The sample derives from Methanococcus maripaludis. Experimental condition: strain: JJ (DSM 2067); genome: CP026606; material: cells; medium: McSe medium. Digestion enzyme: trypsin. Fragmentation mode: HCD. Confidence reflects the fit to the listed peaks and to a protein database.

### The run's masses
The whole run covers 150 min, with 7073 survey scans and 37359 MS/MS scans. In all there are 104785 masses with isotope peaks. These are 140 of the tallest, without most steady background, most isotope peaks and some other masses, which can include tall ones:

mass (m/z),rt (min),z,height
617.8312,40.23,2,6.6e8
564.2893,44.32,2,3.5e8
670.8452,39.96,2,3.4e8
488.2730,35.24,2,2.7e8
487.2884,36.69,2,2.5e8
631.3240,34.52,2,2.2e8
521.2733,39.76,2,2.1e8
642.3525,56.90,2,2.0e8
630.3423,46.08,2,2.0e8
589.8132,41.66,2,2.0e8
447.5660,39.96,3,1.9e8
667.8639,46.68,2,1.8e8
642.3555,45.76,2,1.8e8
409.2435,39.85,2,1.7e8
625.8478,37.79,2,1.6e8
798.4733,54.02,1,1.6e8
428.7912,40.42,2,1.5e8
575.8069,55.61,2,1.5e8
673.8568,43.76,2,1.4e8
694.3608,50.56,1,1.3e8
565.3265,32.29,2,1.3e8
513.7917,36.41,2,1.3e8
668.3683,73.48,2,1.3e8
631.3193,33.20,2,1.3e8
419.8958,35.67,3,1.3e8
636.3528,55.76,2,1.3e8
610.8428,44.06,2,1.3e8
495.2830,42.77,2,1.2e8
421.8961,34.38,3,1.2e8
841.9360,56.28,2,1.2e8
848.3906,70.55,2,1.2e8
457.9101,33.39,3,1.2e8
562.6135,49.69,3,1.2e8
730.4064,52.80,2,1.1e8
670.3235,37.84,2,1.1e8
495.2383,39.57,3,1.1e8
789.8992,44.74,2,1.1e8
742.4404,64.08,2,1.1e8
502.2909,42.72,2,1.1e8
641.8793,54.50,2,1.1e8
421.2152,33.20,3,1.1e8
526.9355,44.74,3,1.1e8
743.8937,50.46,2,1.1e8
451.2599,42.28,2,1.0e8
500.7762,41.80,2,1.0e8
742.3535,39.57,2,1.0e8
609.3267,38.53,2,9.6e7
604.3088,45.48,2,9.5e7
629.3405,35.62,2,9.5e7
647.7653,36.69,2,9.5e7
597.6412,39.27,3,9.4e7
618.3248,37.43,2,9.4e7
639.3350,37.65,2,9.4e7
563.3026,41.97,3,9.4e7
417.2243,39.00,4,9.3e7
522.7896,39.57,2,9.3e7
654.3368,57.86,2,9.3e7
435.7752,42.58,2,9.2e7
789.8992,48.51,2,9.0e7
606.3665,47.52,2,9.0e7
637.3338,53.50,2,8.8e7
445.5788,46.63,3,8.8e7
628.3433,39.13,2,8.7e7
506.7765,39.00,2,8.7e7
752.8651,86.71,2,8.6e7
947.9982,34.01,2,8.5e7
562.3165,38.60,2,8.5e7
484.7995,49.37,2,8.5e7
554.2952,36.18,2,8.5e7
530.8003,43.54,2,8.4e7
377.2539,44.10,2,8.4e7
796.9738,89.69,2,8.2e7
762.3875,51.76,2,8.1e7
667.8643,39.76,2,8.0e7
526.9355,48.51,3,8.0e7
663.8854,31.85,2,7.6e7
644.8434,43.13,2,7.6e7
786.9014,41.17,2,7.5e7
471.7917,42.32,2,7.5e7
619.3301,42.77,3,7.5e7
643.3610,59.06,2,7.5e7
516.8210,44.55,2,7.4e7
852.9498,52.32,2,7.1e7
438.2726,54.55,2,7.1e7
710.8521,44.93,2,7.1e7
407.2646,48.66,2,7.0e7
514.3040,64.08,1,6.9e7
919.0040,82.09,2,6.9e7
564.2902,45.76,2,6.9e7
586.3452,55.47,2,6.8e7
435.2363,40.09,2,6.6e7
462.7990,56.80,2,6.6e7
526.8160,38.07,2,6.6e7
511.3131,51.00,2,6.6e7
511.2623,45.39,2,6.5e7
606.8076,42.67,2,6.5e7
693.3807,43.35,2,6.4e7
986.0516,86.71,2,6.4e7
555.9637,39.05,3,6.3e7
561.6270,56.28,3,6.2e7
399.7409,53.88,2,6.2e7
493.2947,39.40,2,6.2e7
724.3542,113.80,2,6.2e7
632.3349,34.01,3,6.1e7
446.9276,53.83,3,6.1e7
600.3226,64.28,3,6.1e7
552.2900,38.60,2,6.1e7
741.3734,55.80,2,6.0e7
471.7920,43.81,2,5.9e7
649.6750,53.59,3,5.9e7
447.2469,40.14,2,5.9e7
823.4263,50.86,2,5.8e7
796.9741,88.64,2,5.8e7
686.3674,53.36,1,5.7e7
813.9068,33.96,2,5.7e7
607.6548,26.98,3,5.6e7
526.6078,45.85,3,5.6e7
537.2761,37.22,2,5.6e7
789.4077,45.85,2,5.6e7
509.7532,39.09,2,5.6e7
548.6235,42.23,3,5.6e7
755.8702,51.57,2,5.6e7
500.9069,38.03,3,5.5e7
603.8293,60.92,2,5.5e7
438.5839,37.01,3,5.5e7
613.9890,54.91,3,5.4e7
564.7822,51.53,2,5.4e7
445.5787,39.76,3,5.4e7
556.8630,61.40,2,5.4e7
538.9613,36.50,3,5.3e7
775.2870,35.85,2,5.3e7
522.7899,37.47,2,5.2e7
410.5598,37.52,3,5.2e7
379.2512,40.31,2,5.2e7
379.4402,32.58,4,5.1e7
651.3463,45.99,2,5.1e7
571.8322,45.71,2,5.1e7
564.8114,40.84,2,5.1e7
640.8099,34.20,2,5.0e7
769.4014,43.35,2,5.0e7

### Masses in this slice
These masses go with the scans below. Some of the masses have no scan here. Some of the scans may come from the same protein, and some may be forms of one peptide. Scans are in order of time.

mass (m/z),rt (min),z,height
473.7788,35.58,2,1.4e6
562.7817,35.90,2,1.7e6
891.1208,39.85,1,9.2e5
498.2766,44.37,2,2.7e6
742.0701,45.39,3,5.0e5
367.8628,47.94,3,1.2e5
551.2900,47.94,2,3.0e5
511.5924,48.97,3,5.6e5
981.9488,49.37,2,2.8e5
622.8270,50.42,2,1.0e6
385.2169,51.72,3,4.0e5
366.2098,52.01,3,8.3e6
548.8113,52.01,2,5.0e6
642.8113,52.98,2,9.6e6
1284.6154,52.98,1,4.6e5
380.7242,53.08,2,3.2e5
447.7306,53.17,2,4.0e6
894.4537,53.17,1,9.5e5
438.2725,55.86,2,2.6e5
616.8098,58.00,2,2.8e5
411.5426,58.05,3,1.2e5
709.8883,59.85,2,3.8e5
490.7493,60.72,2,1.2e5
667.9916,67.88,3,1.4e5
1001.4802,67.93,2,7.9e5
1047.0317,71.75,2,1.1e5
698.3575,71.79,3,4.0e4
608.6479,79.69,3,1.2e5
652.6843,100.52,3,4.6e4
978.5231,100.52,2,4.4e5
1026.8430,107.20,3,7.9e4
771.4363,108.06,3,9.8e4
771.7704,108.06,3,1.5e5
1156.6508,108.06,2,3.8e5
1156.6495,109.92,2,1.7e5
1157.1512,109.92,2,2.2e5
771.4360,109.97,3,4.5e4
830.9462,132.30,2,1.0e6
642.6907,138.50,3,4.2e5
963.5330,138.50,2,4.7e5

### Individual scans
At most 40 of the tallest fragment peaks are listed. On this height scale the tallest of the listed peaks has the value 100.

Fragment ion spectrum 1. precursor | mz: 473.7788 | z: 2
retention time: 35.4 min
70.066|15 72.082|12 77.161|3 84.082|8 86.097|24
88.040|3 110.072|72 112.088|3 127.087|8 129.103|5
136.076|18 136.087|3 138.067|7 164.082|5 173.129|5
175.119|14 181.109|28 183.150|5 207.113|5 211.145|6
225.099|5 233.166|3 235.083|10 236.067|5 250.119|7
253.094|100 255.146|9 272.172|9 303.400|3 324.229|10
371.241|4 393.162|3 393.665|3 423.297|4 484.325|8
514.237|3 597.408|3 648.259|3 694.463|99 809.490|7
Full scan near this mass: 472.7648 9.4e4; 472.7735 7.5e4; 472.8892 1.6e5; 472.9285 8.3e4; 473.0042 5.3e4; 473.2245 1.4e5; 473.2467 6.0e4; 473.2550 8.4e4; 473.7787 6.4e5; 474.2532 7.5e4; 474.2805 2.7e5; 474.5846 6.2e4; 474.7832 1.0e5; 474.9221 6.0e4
Fragment ions:
175.12  y1
272.17  y2
371.24  y3
484.33  y4
597.41  y5
694.46  y6
809.49  y7
253.09  b2
255.15  y2-NH3
235.08  b2-H2O
225.10  a2
183.15  internal-PI-CO
211.15  internal-PI
324.23  internal-PII
423.30  internal-PIIV
70.07  imm. P
72.08  imm. V
86.10  imm. L/I
88.04  imm. D
110.07  imm. H
112.09  imm. R-NH3
Best match: HDPIIVPR
How sure: 99%

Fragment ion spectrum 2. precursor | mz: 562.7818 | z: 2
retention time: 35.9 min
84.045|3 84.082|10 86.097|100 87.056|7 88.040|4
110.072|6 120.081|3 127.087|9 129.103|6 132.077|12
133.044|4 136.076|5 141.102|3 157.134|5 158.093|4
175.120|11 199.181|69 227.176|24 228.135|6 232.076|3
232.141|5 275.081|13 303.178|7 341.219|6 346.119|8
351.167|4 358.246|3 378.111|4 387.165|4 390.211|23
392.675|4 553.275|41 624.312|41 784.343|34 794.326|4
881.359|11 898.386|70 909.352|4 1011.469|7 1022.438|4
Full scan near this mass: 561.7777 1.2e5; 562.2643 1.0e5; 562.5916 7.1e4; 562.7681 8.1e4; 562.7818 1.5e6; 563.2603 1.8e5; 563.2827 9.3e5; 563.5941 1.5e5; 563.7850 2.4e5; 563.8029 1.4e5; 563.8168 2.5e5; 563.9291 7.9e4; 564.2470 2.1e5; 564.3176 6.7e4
Fragment ions:
175.12  y1
232.14  y2
303.18  y3
390.21  y4
553.28  y5
624.31  y6
784.34  y7
392.68  y7²⁺
898.39  y8
1011.47  y9
227.18  b2
341.22  b3
158.09  y1-NH3
881.36  y8-NH3
199.18  a2
228.14  internal-LN
232.08  internal-C(+57.02)A
275.08  internal-NC(+57.02)
346.12  internal-NC(+57.02)A
86.10  imm. L/I
87.06  imm. N
133.04  imm. C(cam)
136.08  imm. Y
Best match: LLNC(+57.02)AYSAGR
How sure: 99%

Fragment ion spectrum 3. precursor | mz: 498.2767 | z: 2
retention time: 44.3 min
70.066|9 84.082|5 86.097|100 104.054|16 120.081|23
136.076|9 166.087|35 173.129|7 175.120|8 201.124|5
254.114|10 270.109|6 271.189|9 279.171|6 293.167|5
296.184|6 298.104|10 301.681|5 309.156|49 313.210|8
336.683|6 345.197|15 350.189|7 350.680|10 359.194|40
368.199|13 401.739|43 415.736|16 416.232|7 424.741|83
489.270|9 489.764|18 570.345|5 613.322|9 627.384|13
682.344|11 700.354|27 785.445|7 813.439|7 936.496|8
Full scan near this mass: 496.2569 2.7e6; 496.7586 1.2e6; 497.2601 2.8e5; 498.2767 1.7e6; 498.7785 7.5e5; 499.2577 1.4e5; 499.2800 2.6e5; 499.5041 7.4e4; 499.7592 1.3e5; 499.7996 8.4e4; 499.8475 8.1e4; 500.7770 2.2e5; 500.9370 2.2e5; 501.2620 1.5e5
Fragment ions:
166.09  y1
279.17  y2
313.21  b2
359.19  b6²⁺
415.74  b7²⁺
296.18  b2-NH3
613.32  b5-NH3
700.35  b6-NH3
350.19  b6-H2O²⁺
350.68  b6-NH3²⁺
813.44  b7-NH3
489.27  parent-H2O²⁺
489.76  parent-NH3²⁺
173.13  internal-SI-CO
201.12  internal-SI
70.07  imm. P
86.10  imm. L/I
120.08  imm. F
136.08  imm. Y
Best match: RRPGYSIF
How sure: 40%

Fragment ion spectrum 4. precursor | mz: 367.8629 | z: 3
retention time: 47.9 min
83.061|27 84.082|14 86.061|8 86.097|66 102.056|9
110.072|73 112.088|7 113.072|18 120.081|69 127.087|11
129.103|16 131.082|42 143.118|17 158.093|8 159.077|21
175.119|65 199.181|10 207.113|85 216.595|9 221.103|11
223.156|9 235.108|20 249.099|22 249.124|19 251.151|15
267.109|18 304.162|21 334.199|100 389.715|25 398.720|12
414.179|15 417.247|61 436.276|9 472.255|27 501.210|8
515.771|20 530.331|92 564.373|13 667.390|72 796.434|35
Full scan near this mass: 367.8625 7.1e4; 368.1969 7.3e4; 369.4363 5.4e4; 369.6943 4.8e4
Fragment ions:
175.12  y1
304.16  y2
417.25  y3
530.33  y4
667.39  y5
334.20  y5²⁺
796.43  y6
398.72  y6²⁺
472.26  y7²⁺
515.77  y8²⁺
159.08  b2
158.09  y1-NH3
389.72  y6-H2O²⁺
131.08  a2
207.11  internal-SF-CO
223.16  internal-HL-CO
235.11  internal-SF
249.10  internal-EH-H2O
251.15  internal-HL
267.11  internal-EH
414.18  internal-FEH
501.21  internal-SFEH
86.10  imm. L/I
102.06  imm. E
110.07  imm. H
112.09  imm. R-NH3
120.08  imm. F
Best match: ASFEHLIER
How sure: 99%

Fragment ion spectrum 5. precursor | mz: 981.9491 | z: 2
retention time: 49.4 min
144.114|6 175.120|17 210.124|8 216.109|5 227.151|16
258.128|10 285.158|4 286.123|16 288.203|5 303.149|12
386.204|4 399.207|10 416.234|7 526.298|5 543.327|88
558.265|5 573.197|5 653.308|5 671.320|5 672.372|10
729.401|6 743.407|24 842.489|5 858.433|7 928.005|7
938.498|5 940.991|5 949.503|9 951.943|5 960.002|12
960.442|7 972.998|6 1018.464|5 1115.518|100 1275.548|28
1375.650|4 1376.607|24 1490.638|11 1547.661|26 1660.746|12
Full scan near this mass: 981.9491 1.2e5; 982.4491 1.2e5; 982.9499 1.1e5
Fragment ions:
175.12  y1
288.20  y2
543.33  y5
672.37  y6
743.41  y7
858.43  y8
1018.46  y9
1115.52  y10
558.27  y10²⁺
1275.55  y11
1376.61  y12
1490.64  y13
1547.66  y14
1660.75  y15
303.15  b2
416.23  b3
526.30  y5-NH3
286.12  b2-NH3
399.21  b3-NH3
671.32  b6-NH3
144.11  a1
285.16  internal-LGN
386.20  internal-LGNT
573.20  internal-PC(+57.02)DAE
Best match: K(+43.01)MLGNTC(+57.02)PC(+57.02)DAEPGTIR
How sure: 45%
Competing matches: (+43.01)-KMLGNTC(+57.02)PC(+57.02)DAEPGTIR [40%]
The fragments leave the site open.

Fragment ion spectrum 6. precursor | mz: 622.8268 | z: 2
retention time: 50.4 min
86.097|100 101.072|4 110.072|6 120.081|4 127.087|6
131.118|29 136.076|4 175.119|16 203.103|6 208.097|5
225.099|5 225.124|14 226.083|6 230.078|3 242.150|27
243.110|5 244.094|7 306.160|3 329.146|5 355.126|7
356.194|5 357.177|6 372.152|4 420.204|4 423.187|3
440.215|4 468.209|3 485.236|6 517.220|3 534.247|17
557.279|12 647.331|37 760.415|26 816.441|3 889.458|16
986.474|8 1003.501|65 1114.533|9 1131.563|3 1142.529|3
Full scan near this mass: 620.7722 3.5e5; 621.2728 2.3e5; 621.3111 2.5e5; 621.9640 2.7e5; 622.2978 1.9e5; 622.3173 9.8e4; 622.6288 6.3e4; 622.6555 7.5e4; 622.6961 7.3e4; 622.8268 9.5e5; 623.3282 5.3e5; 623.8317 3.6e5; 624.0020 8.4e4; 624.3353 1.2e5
Fragment ions:
175.12  y1
306.16  y2
420.20  y3
534.25  y4
647.33  y5
760.42  y6
889.46  y7
1003.50  y8
1131.56  y9
242.15  b2
356.19  b3
485.24  b4
517.22  y4-NH3
986.47  y8-NH3
1114.53  y9-NH3
557.28  y9-H2O²⁺
225.12  b2-NH3
468.21  b4-NH3
226.08  internal-NE-H2O
243.11  internal-QN
244.09  internal-NE
357.18  internal-NEI
372.15  internal-QNE
86.10  imm. L/I
101.07  imm. Q
Best match: IQNEILNNMR
How sure: 99%

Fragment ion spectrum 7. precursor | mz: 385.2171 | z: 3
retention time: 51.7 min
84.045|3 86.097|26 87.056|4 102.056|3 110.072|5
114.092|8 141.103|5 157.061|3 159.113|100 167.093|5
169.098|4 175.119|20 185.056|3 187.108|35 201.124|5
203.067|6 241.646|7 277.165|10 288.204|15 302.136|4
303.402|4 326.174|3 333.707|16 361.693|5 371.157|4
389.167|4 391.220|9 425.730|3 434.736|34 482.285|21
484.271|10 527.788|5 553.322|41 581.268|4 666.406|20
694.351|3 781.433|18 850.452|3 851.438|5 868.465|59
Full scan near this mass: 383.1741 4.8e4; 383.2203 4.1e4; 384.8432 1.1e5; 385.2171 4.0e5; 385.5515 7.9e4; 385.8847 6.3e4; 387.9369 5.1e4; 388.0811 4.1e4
Fragment ions:
175.12  y1
288.20  y2
482.29  y3
241.65  y3²⁺
553.32  y4
277.17  y4²⁺
666.41  y5
333.71  y5²⁺
781.43  y6
391.22  y6²⁺
868.47  y7
434.74  y7²⁺
484.27  y8²⁺
527.79  y9²⁺
187.11  b2
850.45  y7-H2O
851.44  y7-NH3
425.73  y7-H2O²⁺
169.10  b2-H2O
159.11  a2
185.06  internal-SD-H2O
203.07  internal-SD
302.14  internal-VSD
389.17  internal-SVSD
86.10  imm. L/I
110.07  imm. H
Best match: VSVSDIAH(+57.02)IR
How sure: 90%

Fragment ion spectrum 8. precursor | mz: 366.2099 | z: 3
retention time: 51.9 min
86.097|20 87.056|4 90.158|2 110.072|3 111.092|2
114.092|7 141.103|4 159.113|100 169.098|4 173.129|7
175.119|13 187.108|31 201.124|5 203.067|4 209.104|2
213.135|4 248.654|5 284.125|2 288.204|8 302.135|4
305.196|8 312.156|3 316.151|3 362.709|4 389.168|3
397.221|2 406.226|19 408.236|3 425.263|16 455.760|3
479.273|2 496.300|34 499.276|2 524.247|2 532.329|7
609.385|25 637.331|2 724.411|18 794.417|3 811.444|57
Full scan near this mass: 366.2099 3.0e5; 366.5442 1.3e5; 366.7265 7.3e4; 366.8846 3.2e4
Against scan 7, this peptide measures about 57.02 Da lighter. Shared peaks include scan 7's b2, y1 and y2. Shifted by that mass, divided by the ion's charge: scan 7's y3 to 425.26, y3²⁺ to 213.14, y4 to 496.30, y4²⁺ to 248.65, y5 to 609.39.
Fragment ions:
175.12  y1
288.20  y2
425.26  y3
213.14  y3²⁺
496.30  y4
248.65  y4²⁺
609.39  y5
305.20  y5²⁺
724.41  y6
362.71  y6²⁺
811.44  y7
406.23  y7²⁺
455.76  y8²⁺
499.28  y9²⁺
187.11  b2
408.24  y3-NH3
479.27  y4-NH3
794.42  y7-NH3
397.22  y7-H2O²⁺
169.10  b2-H2O
159.11  a2
203.07  internal-SD
209.10  internal-AH
284.13  internal-VSD-H2O
302.14  internal-VSD
316.15  internal-SDI
389.17  internal-SVSD
86.10  imm. L/I
110.07  imm. H
Best match: VSVSDIAHIR
How sure: 99%

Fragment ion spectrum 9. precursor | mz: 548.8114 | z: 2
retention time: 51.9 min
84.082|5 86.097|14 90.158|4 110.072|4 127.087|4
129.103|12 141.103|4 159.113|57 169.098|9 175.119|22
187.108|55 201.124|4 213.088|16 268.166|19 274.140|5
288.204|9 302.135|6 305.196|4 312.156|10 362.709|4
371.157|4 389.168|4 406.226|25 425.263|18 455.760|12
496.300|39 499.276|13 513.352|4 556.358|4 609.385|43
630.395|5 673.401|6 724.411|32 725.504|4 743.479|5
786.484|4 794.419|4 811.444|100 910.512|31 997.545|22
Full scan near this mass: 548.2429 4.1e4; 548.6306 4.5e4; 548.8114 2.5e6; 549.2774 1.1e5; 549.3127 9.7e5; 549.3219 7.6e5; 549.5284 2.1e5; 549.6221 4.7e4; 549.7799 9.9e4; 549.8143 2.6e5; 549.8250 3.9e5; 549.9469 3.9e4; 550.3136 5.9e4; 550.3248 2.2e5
The same neutral mass as scan 8, in a different charge state and at about the same time. The peaks in common include that scan's y5, y5²⁺, y6, y6²⁺, y7, y7²⁺, y8²⁺ and y9²⁺.
Fragment ions:
175.12  y1
288.20  y2
425.26  y3
496.30  y4
609.39  y5
305.20  y5²⁺
724.41  y6
362.71  y6²⁺
811.44  y7
406.23  y7²⁺
910.51  y8
455.76  y8²⁺
997.55  y9
499.28  y9²⁺
187.11  b2
794.42  y7-NH3
169.10  b2-H2O
268.17  b3-H2O
159.11  a2
274.14  internal-SVS
302.14  internal-VSD
389.17  internal-SVSD
86.10  imm. L/I
110.07  imm. H
Best match: VSVSDIAHIR
How sure: 99%

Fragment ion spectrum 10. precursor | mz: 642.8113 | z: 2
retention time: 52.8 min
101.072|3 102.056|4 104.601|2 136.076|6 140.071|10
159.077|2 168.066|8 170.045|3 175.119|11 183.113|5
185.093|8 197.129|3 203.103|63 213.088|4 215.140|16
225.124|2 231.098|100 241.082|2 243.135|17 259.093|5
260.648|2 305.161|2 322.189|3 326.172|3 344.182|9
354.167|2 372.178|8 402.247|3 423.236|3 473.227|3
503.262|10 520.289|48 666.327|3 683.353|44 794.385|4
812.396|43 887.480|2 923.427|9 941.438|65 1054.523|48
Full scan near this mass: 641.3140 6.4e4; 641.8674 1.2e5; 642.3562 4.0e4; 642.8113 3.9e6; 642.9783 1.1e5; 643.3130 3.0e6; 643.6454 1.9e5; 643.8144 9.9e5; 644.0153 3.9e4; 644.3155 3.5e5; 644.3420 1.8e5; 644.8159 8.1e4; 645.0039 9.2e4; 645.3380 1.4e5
Fragment ions:
175.12  y1
322.19  y2
423.24  y3
520.29  y4
683.35  y5
812.40  y6
941.44  y7
1054.52  y8
231.10  b2
344.18  b3
473.23  b4
305.16  y2-NH3
503.26  y4-NH3
666.33  y5-NH3
794.39  y6-H2O
923.43  y7-H2O
213.09  b2-H2O
326.17  b3-H2O
203.10  a2
215.14  internal-EI-CO
225.12  internal-EI-H2O
241.08  internal-EE-H2O
243.14  internal-EI
259.09  internal-EE
354.17  internal-EIE-H2O
372.18  internal-EIE
102.06  imm. E
136.08  imm. Y
Best match: TEIEEYPTFR
How sure: 99%

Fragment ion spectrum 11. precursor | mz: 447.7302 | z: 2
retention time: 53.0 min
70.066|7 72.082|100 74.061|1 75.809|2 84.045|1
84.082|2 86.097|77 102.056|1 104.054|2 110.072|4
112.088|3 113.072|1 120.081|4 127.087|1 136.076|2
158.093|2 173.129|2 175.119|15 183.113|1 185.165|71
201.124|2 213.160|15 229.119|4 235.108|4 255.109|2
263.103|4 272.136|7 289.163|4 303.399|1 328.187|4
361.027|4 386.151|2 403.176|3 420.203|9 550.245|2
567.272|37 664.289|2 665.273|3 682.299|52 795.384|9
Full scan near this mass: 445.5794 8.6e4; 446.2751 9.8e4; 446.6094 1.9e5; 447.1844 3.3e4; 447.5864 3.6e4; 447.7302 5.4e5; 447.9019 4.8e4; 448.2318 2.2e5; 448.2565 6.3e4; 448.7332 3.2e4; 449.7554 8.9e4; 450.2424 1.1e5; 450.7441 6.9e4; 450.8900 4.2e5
Fragment ions:
175.12  y1
289.16  y2
420.20  y3
567.27  y4
682.30  y5
795.38  y6
213.16  b2
328.19  b3
158.09  y1-NH3
272.14  y2-NH3
403.18  y3-NH3
550.25  y4-NH3
664.29  y5-H2O
665.27  y5-NH3
185.17  a2
201.12  internal-LD-CO
229.12  internal-LD
235.11  internal-DF-CO
263.10  internal-DF
72.08  imm. V
86.10  imm. L/I
104.05  imm. M
112.09  imm. R-NH3
120.08  imm. F
Best match: VLDFMNR
How sure: 99%

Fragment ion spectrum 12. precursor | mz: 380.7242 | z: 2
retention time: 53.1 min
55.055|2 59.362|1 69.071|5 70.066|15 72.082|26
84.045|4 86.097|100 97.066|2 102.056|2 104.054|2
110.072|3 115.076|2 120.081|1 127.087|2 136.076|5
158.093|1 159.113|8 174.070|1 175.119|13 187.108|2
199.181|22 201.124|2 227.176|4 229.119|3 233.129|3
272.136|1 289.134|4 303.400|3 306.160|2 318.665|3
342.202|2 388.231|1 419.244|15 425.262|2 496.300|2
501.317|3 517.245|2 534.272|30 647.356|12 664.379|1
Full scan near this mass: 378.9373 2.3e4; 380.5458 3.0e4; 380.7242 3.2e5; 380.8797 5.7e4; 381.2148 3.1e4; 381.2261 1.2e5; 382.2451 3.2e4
Fragment ions: none made
Best match: unknown

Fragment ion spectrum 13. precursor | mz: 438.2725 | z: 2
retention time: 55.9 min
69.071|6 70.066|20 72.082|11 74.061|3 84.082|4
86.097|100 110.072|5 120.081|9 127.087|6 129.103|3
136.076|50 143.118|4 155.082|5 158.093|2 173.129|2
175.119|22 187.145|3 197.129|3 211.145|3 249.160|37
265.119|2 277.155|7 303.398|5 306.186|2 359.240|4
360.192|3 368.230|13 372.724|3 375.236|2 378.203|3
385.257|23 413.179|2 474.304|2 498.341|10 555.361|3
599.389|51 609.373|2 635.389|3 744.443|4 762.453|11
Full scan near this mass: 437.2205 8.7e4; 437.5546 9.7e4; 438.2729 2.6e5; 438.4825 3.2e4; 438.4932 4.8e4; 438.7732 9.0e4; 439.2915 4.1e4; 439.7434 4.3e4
Fragment ions:
175.12  y1
385.26  y3
498.34  y4
599.39  y5
762.45  y6
277.16  b2
378.20  b3
158.09  y1-NH3
368.23  y3-NH3
744.44  y6-H2O
372.72  y6-H2O²⁺
360.19  b3-H2O
249.16  a2
211.15  internal-IP
265.12  internal-YT
70.07  imm. P
74.06  imm. T
86.10  imm. L/I
136.08  imm. Y
Best match: IYTIPLR
How sure: 99%

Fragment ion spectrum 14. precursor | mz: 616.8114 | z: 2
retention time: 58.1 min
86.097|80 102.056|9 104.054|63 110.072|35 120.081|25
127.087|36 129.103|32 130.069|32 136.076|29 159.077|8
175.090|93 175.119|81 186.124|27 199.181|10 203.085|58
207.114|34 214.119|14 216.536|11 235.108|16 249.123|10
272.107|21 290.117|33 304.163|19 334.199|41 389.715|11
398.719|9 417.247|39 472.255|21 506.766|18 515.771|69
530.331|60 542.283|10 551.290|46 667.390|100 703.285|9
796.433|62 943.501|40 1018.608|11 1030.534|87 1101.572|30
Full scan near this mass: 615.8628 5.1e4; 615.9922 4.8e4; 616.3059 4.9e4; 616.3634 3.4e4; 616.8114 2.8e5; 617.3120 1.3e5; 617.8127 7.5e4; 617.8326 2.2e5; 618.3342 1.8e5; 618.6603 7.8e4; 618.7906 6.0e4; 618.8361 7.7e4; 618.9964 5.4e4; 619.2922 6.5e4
Against scan 4, this peptide measures about 131.04 Da heavier. The peaks in common include scan 4's y3, y4, y5, y5²⁺, y6, y6²⁺, y7²⁺ and y8²⁺. Shifted by that mass: scan 4's b2 to 290.12 (b3 here).
Fragment ions:
175.12  y1
304.16  y2
417.25  y3
530.33  y4
667.39  y5
334.20  y5²⁺
796.43  y6
398.72  y6²⁺
943.50  y7
472.26  y7²⁺
1030.53  y8
515.77  y8²⁺
1101.57  y9
551.29  y9²⁺
203.09  b2
290.12  b3
703.29  b6
389.72  y6-H2O²⁺
506.77  y8-H2O²⁺
542.28  y9-H2O²⁺
272.11  b3-H2O
175.09  a2
159.08  internal-AS
207.11  internal-SF-CO
235.11  internal-SF
86.10  imm. L/I
102.06  imm. E
104.05  imm. M
110.07  imm. H
120.08  imm. F
Best match: MASFEHLIER
How sure: 99%

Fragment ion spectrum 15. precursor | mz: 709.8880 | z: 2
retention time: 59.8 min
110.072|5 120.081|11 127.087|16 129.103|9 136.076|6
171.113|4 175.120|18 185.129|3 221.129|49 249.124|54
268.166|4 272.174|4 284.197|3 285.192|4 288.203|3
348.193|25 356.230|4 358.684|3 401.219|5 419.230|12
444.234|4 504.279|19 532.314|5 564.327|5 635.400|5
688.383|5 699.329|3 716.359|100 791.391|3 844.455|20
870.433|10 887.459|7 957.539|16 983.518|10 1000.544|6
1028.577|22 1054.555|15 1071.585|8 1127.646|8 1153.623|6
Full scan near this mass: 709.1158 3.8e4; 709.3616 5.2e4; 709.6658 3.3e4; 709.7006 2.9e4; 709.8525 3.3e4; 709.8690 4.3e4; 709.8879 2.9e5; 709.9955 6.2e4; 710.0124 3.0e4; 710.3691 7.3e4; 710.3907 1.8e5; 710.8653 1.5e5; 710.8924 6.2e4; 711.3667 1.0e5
Fragment ions:
175.12  y1
504.28  y4
716.36  y6
358.68  y6²⁺
887.46  y7
444.23  y7²⁺
1000.54  y8
1071.59  y9
249.12  b2
348.19  b3
419.23  b4
532.31  b5
699.33  y6-NH3
870.43  y7-NH3
983.52  y8-NH3
1054.56  y9-NH3
1153.62  y10-NH3
401.22  b4-H2O
221.13  a2
171.11  internal-VA
185.13  internal-AL
284.20  internal-VAL
285.19  internal-LK(+43.01)
356.23  internal-ALK(+43.01)
120.08  imm. F
Best match: TFVALK(+43.01)PDTVER
How sure: 90%

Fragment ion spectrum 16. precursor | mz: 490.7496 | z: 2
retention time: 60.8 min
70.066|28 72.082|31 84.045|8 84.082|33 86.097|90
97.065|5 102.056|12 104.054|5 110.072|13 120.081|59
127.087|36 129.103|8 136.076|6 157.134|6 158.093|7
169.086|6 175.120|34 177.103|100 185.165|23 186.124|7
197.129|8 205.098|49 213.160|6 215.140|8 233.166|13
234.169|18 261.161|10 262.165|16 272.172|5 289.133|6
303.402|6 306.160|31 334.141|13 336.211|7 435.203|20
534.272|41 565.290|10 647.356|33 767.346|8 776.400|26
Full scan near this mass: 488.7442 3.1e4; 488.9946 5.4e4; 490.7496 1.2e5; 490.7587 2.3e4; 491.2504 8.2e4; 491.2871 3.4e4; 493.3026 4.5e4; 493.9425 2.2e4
Fragment ions:
175.12  y1
306.16  y2
435.20  y3
534.27  y4
647.36  y5
776.40  y6
205.10  b2
334.14  b3
158.09  y1-NH3
289.13  y2-NH3
177.10  a2
185.17  internal-IV-CO
213.16  internal-IV
72.08  imm. V
84.05  imm. E-H2O
86.10  imm. L/I
102.06  imm. E
104.05  imm. M
120.08  imm. F
Best match: GFEIVEMR
How sure: 99%

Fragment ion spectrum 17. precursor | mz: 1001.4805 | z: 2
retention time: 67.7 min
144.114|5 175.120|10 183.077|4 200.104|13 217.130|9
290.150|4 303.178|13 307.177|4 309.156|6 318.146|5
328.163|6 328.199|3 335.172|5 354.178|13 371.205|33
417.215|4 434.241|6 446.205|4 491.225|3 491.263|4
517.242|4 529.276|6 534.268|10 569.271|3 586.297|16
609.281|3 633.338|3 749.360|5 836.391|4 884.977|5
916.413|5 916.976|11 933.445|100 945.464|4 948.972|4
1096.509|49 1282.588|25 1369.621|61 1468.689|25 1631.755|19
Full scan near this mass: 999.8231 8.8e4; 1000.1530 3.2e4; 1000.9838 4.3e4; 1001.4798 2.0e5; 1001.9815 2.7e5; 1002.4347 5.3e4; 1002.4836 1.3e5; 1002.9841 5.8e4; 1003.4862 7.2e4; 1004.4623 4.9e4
Fragment ions:
175.12  y1
303.18  y2
529.28  y4
586.30  y5
749.36  y6
836.39  y7
933.45  y8
1096.51  y9
1282.59  y10
1369.62  y11
1468.69  y12
1631.76  y13
200.10  b2
371.21  b3
534.27  b4
633.34  b5
569.27  y5-NH3
916.41  y8-NH3
183.08  b2-NH3
354.18  b3-NH3
517.24  b4-NH3
307.18  internal-K(+43.01)Y-CO
318.15  internal-YGP
335.17  internal-K(+43.01)Y
434.24  internal-K(+43.01)YV
Best match: AQK(+43.01)YVSWYPSYGPEQR
How sure: 90%

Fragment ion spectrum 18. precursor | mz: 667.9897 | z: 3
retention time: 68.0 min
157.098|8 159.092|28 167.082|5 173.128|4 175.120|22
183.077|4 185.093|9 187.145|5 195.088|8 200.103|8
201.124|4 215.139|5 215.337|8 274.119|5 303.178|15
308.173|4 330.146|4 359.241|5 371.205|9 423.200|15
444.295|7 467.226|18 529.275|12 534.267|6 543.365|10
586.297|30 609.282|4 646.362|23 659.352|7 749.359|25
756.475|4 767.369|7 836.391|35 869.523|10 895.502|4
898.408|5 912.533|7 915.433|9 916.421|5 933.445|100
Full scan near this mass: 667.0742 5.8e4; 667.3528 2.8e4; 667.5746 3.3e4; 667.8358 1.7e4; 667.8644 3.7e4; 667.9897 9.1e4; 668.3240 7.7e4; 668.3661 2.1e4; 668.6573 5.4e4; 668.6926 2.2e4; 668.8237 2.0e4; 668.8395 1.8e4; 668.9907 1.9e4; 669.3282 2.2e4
Same neutral mass as scan 17, in a different charge state and at about the same time. Shared peaks include scan 17's b4, y1, y2, y4, y5, y6, y7 and y8.
Fragment ions:
175.12  y1
303.18  y2
529.28  y4
586.30  y5
749.36  y6
836.39  y7
933.45  y8
467.23  y8²⁺
200.10  b2
371.21  b3
534.27  b4
915.43  y8-H2O
916.42  y8-NH3
183.08  b2-NH3
157.10  internal-PS-CO
167.08  internal-PS-H2O
185.09  internal-PS
274.12  internal-SW
159.09  imm. W
Best match: AQK(+43.01)YVSWYPSYGPEQR
How sure: 90%

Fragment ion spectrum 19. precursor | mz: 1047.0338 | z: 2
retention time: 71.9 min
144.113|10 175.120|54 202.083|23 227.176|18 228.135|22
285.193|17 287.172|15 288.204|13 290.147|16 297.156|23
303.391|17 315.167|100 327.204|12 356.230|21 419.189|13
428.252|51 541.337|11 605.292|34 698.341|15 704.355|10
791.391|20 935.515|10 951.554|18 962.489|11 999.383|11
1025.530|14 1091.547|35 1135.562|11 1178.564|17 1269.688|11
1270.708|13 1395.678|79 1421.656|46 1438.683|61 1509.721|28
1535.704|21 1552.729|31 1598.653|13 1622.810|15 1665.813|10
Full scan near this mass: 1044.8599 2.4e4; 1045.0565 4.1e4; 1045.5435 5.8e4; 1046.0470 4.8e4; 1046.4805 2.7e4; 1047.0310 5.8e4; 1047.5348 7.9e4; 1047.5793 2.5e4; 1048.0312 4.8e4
Fragment ions:
175.12  y1
290.15  y2
419.19  y3
605.29  y5
704.36  y6
791.39  y7
962.49  y8
1178.56  y10
1438.68  y12
1552.73  y13
1665.81  y14
202.08  b2
315.17  b3
428.25  b4
541.34  b5
1421.66  y12-NH3
1535.70  y13-NH3
297.16  b3-H2O
287.17  a3
227.18  internal-LL
228.14  internal-LN
Best match: NSLLLNPYSEK(+43.01)SVSVEDR
How sure: 90%

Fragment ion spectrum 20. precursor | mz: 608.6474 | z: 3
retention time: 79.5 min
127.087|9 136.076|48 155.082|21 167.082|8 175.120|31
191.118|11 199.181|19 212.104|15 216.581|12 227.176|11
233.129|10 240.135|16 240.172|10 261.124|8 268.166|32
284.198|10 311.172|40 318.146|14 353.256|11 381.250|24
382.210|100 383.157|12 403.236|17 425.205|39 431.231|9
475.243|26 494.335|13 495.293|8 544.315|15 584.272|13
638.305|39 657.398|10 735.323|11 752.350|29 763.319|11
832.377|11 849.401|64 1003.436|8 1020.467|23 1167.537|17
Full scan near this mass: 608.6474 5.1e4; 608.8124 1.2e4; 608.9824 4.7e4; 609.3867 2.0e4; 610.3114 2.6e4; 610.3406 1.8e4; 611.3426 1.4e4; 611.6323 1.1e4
Fragment ions:
175.12  y1
475.24  y3
638.31  y4
752.35  y5
849.40  y6
425.21  y6²⁺
1020.47  y8
1167.54  y9
584.27  y9²⁺
261.12  b2
318.15  b3
431.23  b4
544.32  b5
657.40  b6
735.32  y5-NH3
832.38  y6-NH3
1003.44  y8-NH3
233.13  a2
403.24  a4
127.09  internal-PG-CO
155.08  internal-PG
199.18  internal-II-CO
212.10  internal-NP
227.18  internal-II
268.17  internal-PGI
284.20  internal-GII
381.25  internal-PGII
494.34  internal-PGIII
136.08  imm. Y
Best match: YPGIIIFGNPNYYHR
How sure: 99%

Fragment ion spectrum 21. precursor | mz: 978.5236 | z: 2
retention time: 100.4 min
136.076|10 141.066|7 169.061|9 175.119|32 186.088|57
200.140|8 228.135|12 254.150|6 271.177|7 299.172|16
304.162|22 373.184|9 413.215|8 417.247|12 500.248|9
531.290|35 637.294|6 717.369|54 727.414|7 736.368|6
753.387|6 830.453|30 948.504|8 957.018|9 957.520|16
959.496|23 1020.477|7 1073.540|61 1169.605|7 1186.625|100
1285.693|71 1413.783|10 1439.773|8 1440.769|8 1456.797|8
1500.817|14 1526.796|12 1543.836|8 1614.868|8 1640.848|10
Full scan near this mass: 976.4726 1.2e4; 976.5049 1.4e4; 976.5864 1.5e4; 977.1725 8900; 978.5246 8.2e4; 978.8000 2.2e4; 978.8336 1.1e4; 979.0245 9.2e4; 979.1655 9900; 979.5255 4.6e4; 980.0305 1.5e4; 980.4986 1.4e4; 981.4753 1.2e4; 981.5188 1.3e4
Fragment ions:
175.12  y1
304.16  y2
417.25  y3
531.29  y4
717.37  y5
830.45  y6
959.50  y7
1073.54  y8
1186.63  y9
1285.69  y10
1456.80  y11
1543.84  y12
186.09  b2
299.17  b3
413.22  b4
500.25  b5
1169.61  y9-NH3
1439.77  y11-NH3
1526.80  y12-NH3
1640.85  y13-NH3
169.06  b2-NH3
753.39  b7-NH3
271.18  a3
200.14  internal-NI-CO
228.14  internal-NI
373.18  internal-NSK(+43.01)
1440.77  y11-NH3 M+1
Best match: ANINSK(+43.01)VLNEIWNIER
How sure: 90%

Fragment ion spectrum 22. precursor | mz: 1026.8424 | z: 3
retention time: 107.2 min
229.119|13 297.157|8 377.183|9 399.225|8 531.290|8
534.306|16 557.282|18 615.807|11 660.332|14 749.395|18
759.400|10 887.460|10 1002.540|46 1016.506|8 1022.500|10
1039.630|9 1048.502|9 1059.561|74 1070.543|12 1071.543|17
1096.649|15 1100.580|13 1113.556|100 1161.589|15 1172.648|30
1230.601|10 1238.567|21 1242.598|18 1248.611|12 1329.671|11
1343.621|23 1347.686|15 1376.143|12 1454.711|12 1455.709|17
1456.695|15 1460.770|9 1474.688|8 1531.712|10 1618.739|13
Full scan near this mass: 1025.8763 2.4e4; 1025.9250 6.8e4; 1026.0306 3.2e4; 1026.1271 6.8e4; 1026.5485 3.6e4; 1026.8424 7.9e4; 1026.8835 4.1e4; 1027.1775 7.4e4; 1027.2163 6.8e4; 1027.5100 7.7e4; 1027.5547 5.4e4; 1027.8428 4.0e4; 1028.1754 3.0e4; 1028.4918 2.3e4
Fragment ions:
531.29  y4
660.33  y5
759.40  y6
887.46  y7
1016.51  y8
1113.56  y9
557.28  y9²⁺
1242.60  y10
1474.69  y12
1531.71  y13
1618.74  y14
1048.50  b8
1161.59  b9
1248.61  b10
1347.69  b11
1460.77  b12
1230.60  b10-H2O
615.81  b10-H2O²⁺
1329.67  b11-H2O
229.12  internal-EV
Best match: WVWNHPEVISVLSGMTEPEQVEENIR
How sure: 99%

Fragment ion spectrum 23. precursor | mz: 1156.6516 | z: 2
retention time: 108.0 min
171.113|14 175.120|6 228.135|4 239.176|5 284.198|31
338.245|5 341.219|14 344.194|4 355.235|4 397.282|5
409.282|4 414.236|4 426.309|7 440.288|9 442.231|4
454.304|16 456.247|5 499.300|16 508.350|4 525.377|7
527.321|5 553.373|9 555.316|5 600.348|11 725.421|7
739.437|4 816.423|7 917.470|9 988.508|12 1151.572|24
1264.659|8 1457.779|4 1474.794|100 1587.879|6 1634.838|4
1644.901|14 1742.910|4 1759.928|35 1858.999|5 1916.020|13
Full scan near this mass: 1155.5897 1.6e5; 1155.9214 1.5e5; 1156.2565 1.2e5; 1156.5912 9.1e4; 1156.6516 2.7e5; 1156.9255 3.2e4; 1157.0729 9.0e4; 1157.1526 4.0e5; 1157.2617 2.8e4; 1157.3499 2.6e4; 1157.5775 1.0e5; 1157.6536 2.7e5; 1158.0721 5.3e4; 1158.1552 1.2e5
Fragment ions:
175.12  y1
499.30  y4
600.35  y5
816.42  y7
917.47  y8
988.51  y9
1151.57  y10
1264.66  y11
1474.79  y13
1587.88  y14
1644.90  y15
1759.93  y16
1859.00  y17
1916.02  y18
171.11  b2
284.20  b3
397.28  b4
454.30  b5
553.37  b6
725.42  b8
1457.78  y13-NH3
1742.91  y16-NH3
426.31  a5
525.38  a6
228.14  internal-LN
Best match: AVLLGVN(+0.98)GIPLIYATSETPLNR
How sure: 99%

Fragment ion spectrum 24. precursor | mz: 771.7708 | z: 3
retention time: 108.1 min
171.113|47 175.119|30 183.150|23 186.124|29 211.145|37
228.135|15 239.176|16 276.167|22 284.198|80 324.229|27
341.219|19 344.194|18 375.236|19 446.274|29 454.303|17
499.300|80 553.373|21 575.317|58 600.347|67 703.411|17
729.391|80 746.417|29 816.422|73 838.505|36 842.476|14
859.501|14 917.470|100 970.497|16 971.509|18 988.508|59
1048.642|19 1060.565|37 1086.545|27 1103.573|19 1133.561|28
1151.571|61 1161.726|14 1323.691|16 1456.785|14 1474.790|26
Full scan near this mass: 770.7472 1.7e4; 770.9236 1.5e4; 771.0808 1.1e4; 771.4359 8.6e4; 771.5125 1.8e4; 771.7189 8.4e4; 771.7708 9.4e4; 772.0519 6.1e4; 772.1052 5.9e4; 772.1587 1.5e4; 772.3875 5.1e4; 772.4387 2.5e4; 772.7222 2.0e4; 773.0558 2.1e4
Fragment ions:
175.12  y1
499.30  y4
600.35  y5
729.39  y6
816.42  y7
917.47  y8
988.51  y9
1151.57  y10
1474.79  y13
171.11  b2
284.20  b3
454.30  b5
553.37  b6
838.51  b9
1048.64  b11
1161.73  b12
970.50  y9-H2O
1133.56  y10-H2O
1456.79  y13-H2O
183.15  internal-IP-CO
211.15  internal-IP
228.14  internal-LN
324.23  internal-IPL
971.51  y9-H2O M+1
Best match: AVLLGVN(+0.98)GIPLIYATSETPLNR picked at isotope +1
How sure: 90%

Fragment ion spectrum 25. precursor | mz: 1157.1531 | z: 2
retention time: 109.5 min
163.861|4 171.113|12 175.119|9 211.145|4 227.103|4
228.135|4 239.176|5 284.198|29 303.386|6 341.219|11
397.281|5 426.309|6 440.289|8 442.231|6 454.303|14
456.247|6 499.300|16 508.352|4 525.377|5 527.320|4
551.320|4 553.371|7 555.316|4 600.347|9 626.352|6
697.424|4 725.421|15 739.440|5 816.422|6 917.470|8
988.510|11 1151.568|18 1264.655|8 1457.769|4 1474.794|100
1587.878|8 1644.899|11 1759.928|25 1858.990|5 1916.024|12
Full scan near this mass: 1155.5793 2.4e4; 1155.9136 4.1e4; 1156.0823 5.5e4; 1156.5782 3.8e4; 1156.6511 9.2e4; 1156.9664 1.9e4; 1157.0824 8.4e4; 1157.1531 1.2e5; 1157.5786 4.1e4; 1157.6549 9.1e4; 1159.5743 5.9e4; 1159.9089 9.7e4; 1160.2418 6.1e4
Fragment ions:
175.12  y1
499.30  y4
600.35  y5
816.42  y7
917.47  y8
988.51  y9
1151.57  y10
1264.66  y11
1474.79  y13
1587.88  y14
1644.90  y15
1759.93  y16
1858.99  y17
1916.02  y18
171.11  b2
284.20  b3
397.28  b4
454.30  b5
553.37  b6
725.42  b8
1457.77  y13-NH3
426.31  a5
525.38  a6
697.42  a8
211.15  internal-IP
228.14  internal-LN
Best match: AVLLGVN(+0.98)GIPLIYATSETPLNR picked at isotope +1
How sure: 90%

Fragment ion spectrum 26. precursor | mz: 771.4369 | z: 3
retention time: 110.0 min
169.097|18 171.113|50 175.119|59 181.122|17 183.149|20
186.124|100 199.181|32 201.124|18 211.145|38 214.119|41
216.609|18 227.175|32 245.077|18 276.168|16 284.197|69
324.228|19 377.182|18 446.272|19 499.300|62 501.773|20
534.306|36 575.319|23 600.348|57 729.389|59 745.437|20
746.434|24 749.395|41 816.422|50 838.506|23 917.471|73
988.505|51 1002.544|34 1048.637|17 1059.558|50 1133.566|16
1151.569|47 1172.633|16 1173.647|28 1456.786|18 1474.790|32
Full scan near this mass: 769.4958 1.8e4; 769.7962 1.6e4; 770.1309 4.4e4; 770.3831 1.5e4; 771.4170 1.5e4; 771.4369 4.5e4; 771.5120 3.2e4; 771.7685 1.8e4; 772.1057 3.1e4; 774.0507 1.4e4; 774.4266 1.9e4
Same neutral mass as scan 23, in a different charge state, but 2 min later. The peaks in common include that scan's y1, y4, y5, y7, y8, y9, y10 and y13.
Fragment ions:
175.12  y1
499.30  y4
600.35  y5
729.39  y6
816.42  y7
917.47  y8
988.51  y9
1151.57  y10
1474.79  y13
171.11  b2
284.20  b3
838.51  b9
1048.64  b11
1133.57  y10-H2O
1456.79  y13-H2O
183.15  internal-IP-CO
199.18  internal-LL-CO
211.15  internal-IP
227.18  internal-LL
324.23  internal-IPL
Best match: AVLLGVN(+0.98)GIPLIYATSETPLNR
How sure: 90%

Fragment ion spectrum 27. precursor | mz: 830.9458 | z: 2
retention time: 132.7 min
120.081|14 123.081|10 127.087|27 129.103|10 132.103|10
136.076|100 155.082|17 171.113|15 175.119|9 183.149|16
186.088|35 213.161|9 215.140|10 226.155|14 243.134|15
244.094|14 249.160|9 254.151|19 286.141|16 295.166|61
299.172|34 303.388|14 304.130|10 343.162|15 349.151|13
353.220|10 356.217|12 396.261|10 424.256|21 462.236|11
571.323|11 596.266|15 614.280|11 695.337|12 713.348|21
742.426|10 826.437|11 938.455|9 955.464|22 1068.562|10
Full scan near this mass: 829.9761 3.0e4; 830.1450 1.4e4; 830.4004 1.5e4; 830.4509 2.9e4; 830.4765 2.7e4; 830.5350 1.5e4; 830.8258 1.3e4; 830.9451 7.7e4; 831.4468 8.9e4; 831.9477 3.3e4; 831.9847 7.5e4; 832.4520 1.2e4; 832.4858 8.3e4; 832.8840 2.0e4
Fragment ions:
132.10  y1
295.17  y2
243.13  b2
614.28  b5
713.35  b6
826.44  b7
1068.56  b9
462.24  y4-H2O
596.27  b5-H2O
695.34  b6-H2O
938.46  b8-NH3
215.14  a2
171.11  internal-LG
186.09  internal-GQ
213.16  internal-VI
244.09  internal-NE
299.17  internal-LGQ
343.16  internal-NEV
349.15  internal-GQY
356.22  internal-IEI
136.08  imm. Y
Best match: ELQNEVIEILGQYI
How sure: 99%

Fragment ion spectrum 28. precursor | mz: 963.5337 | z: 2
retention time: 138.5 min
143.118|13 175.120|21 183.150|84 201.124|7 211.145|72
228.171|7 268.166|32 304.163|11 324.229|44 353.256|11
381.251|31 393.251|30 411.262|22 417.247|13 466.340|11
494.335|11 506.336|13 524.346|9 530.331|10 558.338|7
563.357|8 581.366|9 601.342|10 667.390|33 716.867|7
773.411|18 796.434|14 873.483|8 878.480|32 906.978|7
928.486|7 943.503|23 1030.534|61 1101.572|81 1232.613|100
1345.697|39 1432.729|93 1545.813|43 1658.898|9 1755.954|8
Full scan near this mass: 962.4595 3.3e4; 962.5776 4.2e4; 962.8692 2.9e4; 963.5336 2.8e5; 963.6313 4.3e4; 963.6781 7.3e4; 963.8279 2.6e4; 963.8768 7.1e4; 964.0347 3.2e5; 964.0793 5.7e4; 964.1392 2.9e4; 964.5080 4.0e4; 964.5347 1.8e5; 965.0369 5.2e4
Relative to scan 14, this peptide measures about 693.44 Da heavier. Shared peaks include that scan's y2, y3, y4, y5, y6, y7, y8 and y9.
Fragment ions:
175.12  y1
304.16  y2
417.25  y3
530.33  y4
667.39  y5
796.43  y6
943.50  y7
1030.53  y8
1101.57  y9
1232.61  y10
1345.70  y11
1432.73  y12
716.87  y12²⁺
1545.81  y13
773.41  y13²⁺
1658.90  y14
1755.95  y15
878.48  y15²⁺
268.17  b3
381.25  b4
494.34  b5
581.37  b6
563.36  b6-H2O
143.12  a2
353.26  a4
466.34  a5
183.15  internal-IP-CO
201.12  internal-LS
211.15  internal-IP
324.23  internal-IPI
411.26  internal-PILS
524.35  internal-PILSL
Best match: GIPILSLMASFEHLIER
How sure: 99%

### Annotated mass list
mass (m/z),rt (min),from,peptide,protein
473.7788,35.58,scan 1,HDPIIVPR,aroC
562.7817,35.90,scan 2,LLNC(+57.02)AYSAGR,MmarC7_0486 (or a close relative)
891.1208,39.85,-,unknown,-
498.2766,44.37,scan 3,RRPGYSIF (only a guess),"aroC, if the peptide is right"
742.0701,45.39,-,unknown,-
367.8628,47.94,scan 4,ASFEHLIER,MmarC7_0486 (or a close relative)
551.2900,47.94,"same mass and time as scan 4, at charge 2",ASFEHLIER,MmarC7_0486 (or a close relative)
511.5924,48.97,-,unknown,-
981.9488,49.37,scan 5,K(+43.01)MLGNTC(+57.02)PC(+57.02)DAEPGTIR (site uncertain),ndk
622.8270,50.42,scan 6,IQNEILNNMR,16S rRNA aminocarboxypropyltransferase (A0A2L1CAG6)
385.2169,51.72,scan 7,VSVSDIAH(+57.02)IR,2-oxoglutarate oxidoreductase subunit KorB (A0A2L1CC58)
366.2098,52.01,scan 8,VSVSDIAHIR,2-oxoglutarate oxidoreductase subunit KorB (A0A2L1CC58)
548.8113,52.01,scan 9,VSVSDIAHIR,2-oxoglutarate oxidoreductase subunit KorB (A0A2L1CC58)
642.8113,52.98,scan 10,TEIEEYPTFR,MmarC7_0486
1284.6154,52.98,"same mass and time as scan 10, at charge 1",TEIEEYPTFR,MmarC7_0486
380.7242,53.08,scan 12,unknown,-
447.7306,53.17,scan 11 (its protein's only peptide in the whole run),VLDFMNR,Methanogenesis marker 17 protein (A0A7J9S1E9) (rests on one peptide)
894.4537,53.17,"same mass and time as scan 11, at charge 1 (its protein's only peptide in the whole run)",VLDFMNR,Methanogenesis marker 17 protein (A0A7J9S1E9) (rests on one peptide)
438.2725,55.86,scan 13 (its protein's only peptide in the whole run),IYTIPLR,rpl31e (rests on one peptide)
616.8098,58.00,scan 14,MASFEHLIER,MmarC7_0486 (or a close relative)
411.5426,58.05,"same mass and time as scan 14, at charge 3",MASFEHLIER,MmarC7_0486 (or a close relative)
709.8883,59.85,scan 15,TFVALK(+43.01)PDTVER,ndk
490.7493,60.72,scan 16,GFEIVEMR,ndk
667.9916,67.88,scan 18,AQK(+43.01)YVSWYPSYGPEQR,2-oxoglutarate oxidoreductase subunit KorB (A0A2L1CC58)
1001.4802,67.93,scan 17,AQK(+43.01)YVSWYPSYGPEQR,2-oxoglutarate oxidoreductase subunit KorB (A0A2L1CC58)
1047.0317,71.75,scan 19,NSLLLNPYSEK(+43.01)SVSVEDR,16S rRNA aminocarboxypropyltransferase (A0A2L1CAG6)
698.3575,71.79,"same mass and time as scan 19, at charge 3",NSLLLNPYSEK(+43.01)SVSVEDR,16S rRNA aminocarboxypropyltransferase (A0A2L1CAG6)
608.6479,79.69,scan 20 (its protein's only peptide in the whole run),YPGIIIFGNPNYYHR,Acetyltransferase (GNAT) family protein (A0A2L1C991) (rests on one peptide)
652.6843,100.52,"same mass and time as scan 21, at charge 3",ANINSK(+43.01)VLNEIWNIER,Enolase (A0A8T4H9S6)
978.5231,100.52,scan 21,ANINSK(+43.01)VLNEIWNIER,Enolase (A0A8T4H9S6)
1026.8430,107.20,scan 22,WVWNHPEVISVLSGMTEPEQVEENIR,4Fe-4S ferredoxin-type domain-containing protein (A0A7J9PKZ9)
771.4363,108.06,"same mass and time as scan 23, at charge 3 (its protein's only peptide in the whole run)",AVLLGVN(+0.98)GIPLIYATSETPLNR,Chorismate-pyruvate lyase (A0A2L1C960) (rests on one peptide)
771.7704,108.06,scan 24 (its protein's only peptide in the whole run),AVLLGVN(+0.98)GIPLIYATSETPLNR picked at isotope +1,Chorismate-pyruvate lyase (A0A2L1C960) (rests on one peptide)
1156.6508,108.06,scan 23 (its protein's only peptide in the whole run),AVLLGVN(+0.98)GIPLIYATSETPLNR,Chorismate-pyruvate lyase (A0A2L1C960) (rests on one peptide)
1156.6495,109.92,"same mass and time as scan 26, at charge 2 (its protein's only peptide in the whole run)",AVLLGVN(+0.98)GIPLIYATSETPLNR,Chorismate-pyruvate lyase (A0A2L1C960) (rests on one peptide)
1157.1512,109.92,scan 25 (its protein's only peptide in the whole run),AVLLGVN(+0.98)GIPLIYATSETPLNR picked at isotope +1,Chorismate-pyruvate lyase (A0A2L1C960) (rests on one peptide)
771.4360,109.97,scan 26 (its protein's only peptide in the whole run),AVLLGVN(+0.98)GIPLIYATSETPLNR,Chorismate-pyruvate lyase (A0A2L1C960) (rests on one peptide)
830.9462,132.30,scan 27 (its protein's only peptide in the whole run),ELQNEVIEILGQYI,Putative regulator of Ras-like GTPase activity (Roadblock/LC7/MglB family) (A0A2L1CCZ2) (rests on one peptide)
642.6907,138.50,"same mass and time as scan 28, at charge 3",GIPILSLMASFEHLIER,MmarC7_0486 (or a close relative)
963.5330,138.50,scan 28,GIPILSLMASFEHLIER,MmarC7_0486 (or a close relative)

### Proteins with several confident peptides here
- Scans 2, 4, 10, 14 and 28: 5 peptides of O-phospho-L-seryl-tRNA:Cys-tRNA synthase (MmarC7_0486, A6VGH9). These scans cover residues 128-137, 190-199 and 260-276 of its 380 residues. 4 of the peptides could also come from a close relative.
- Scans 5, 15 and 16: 3 peptides of Nucleoside diphosphate kinase (ndk, Q6M0I7). These scans cover residues 4-15, 29-36 and 86-102 of its 133 residues.
- Scans 6 and 19: 2 peptides of 16S rRNA aminocarboxypropyltransferase (HNP94_001875, A0A2L1CAG6). These scans cover residues 39-56 and 160-169 of its 171 residues.
- Scans 7, 8, 9, 17 and 18: 2 peptides of 2-oxoglutarate oxidoreductase subunit KorB (korB_3, A0A2L1CC58). These scans cover residues 190-199 and 326-341 of its 479 residues.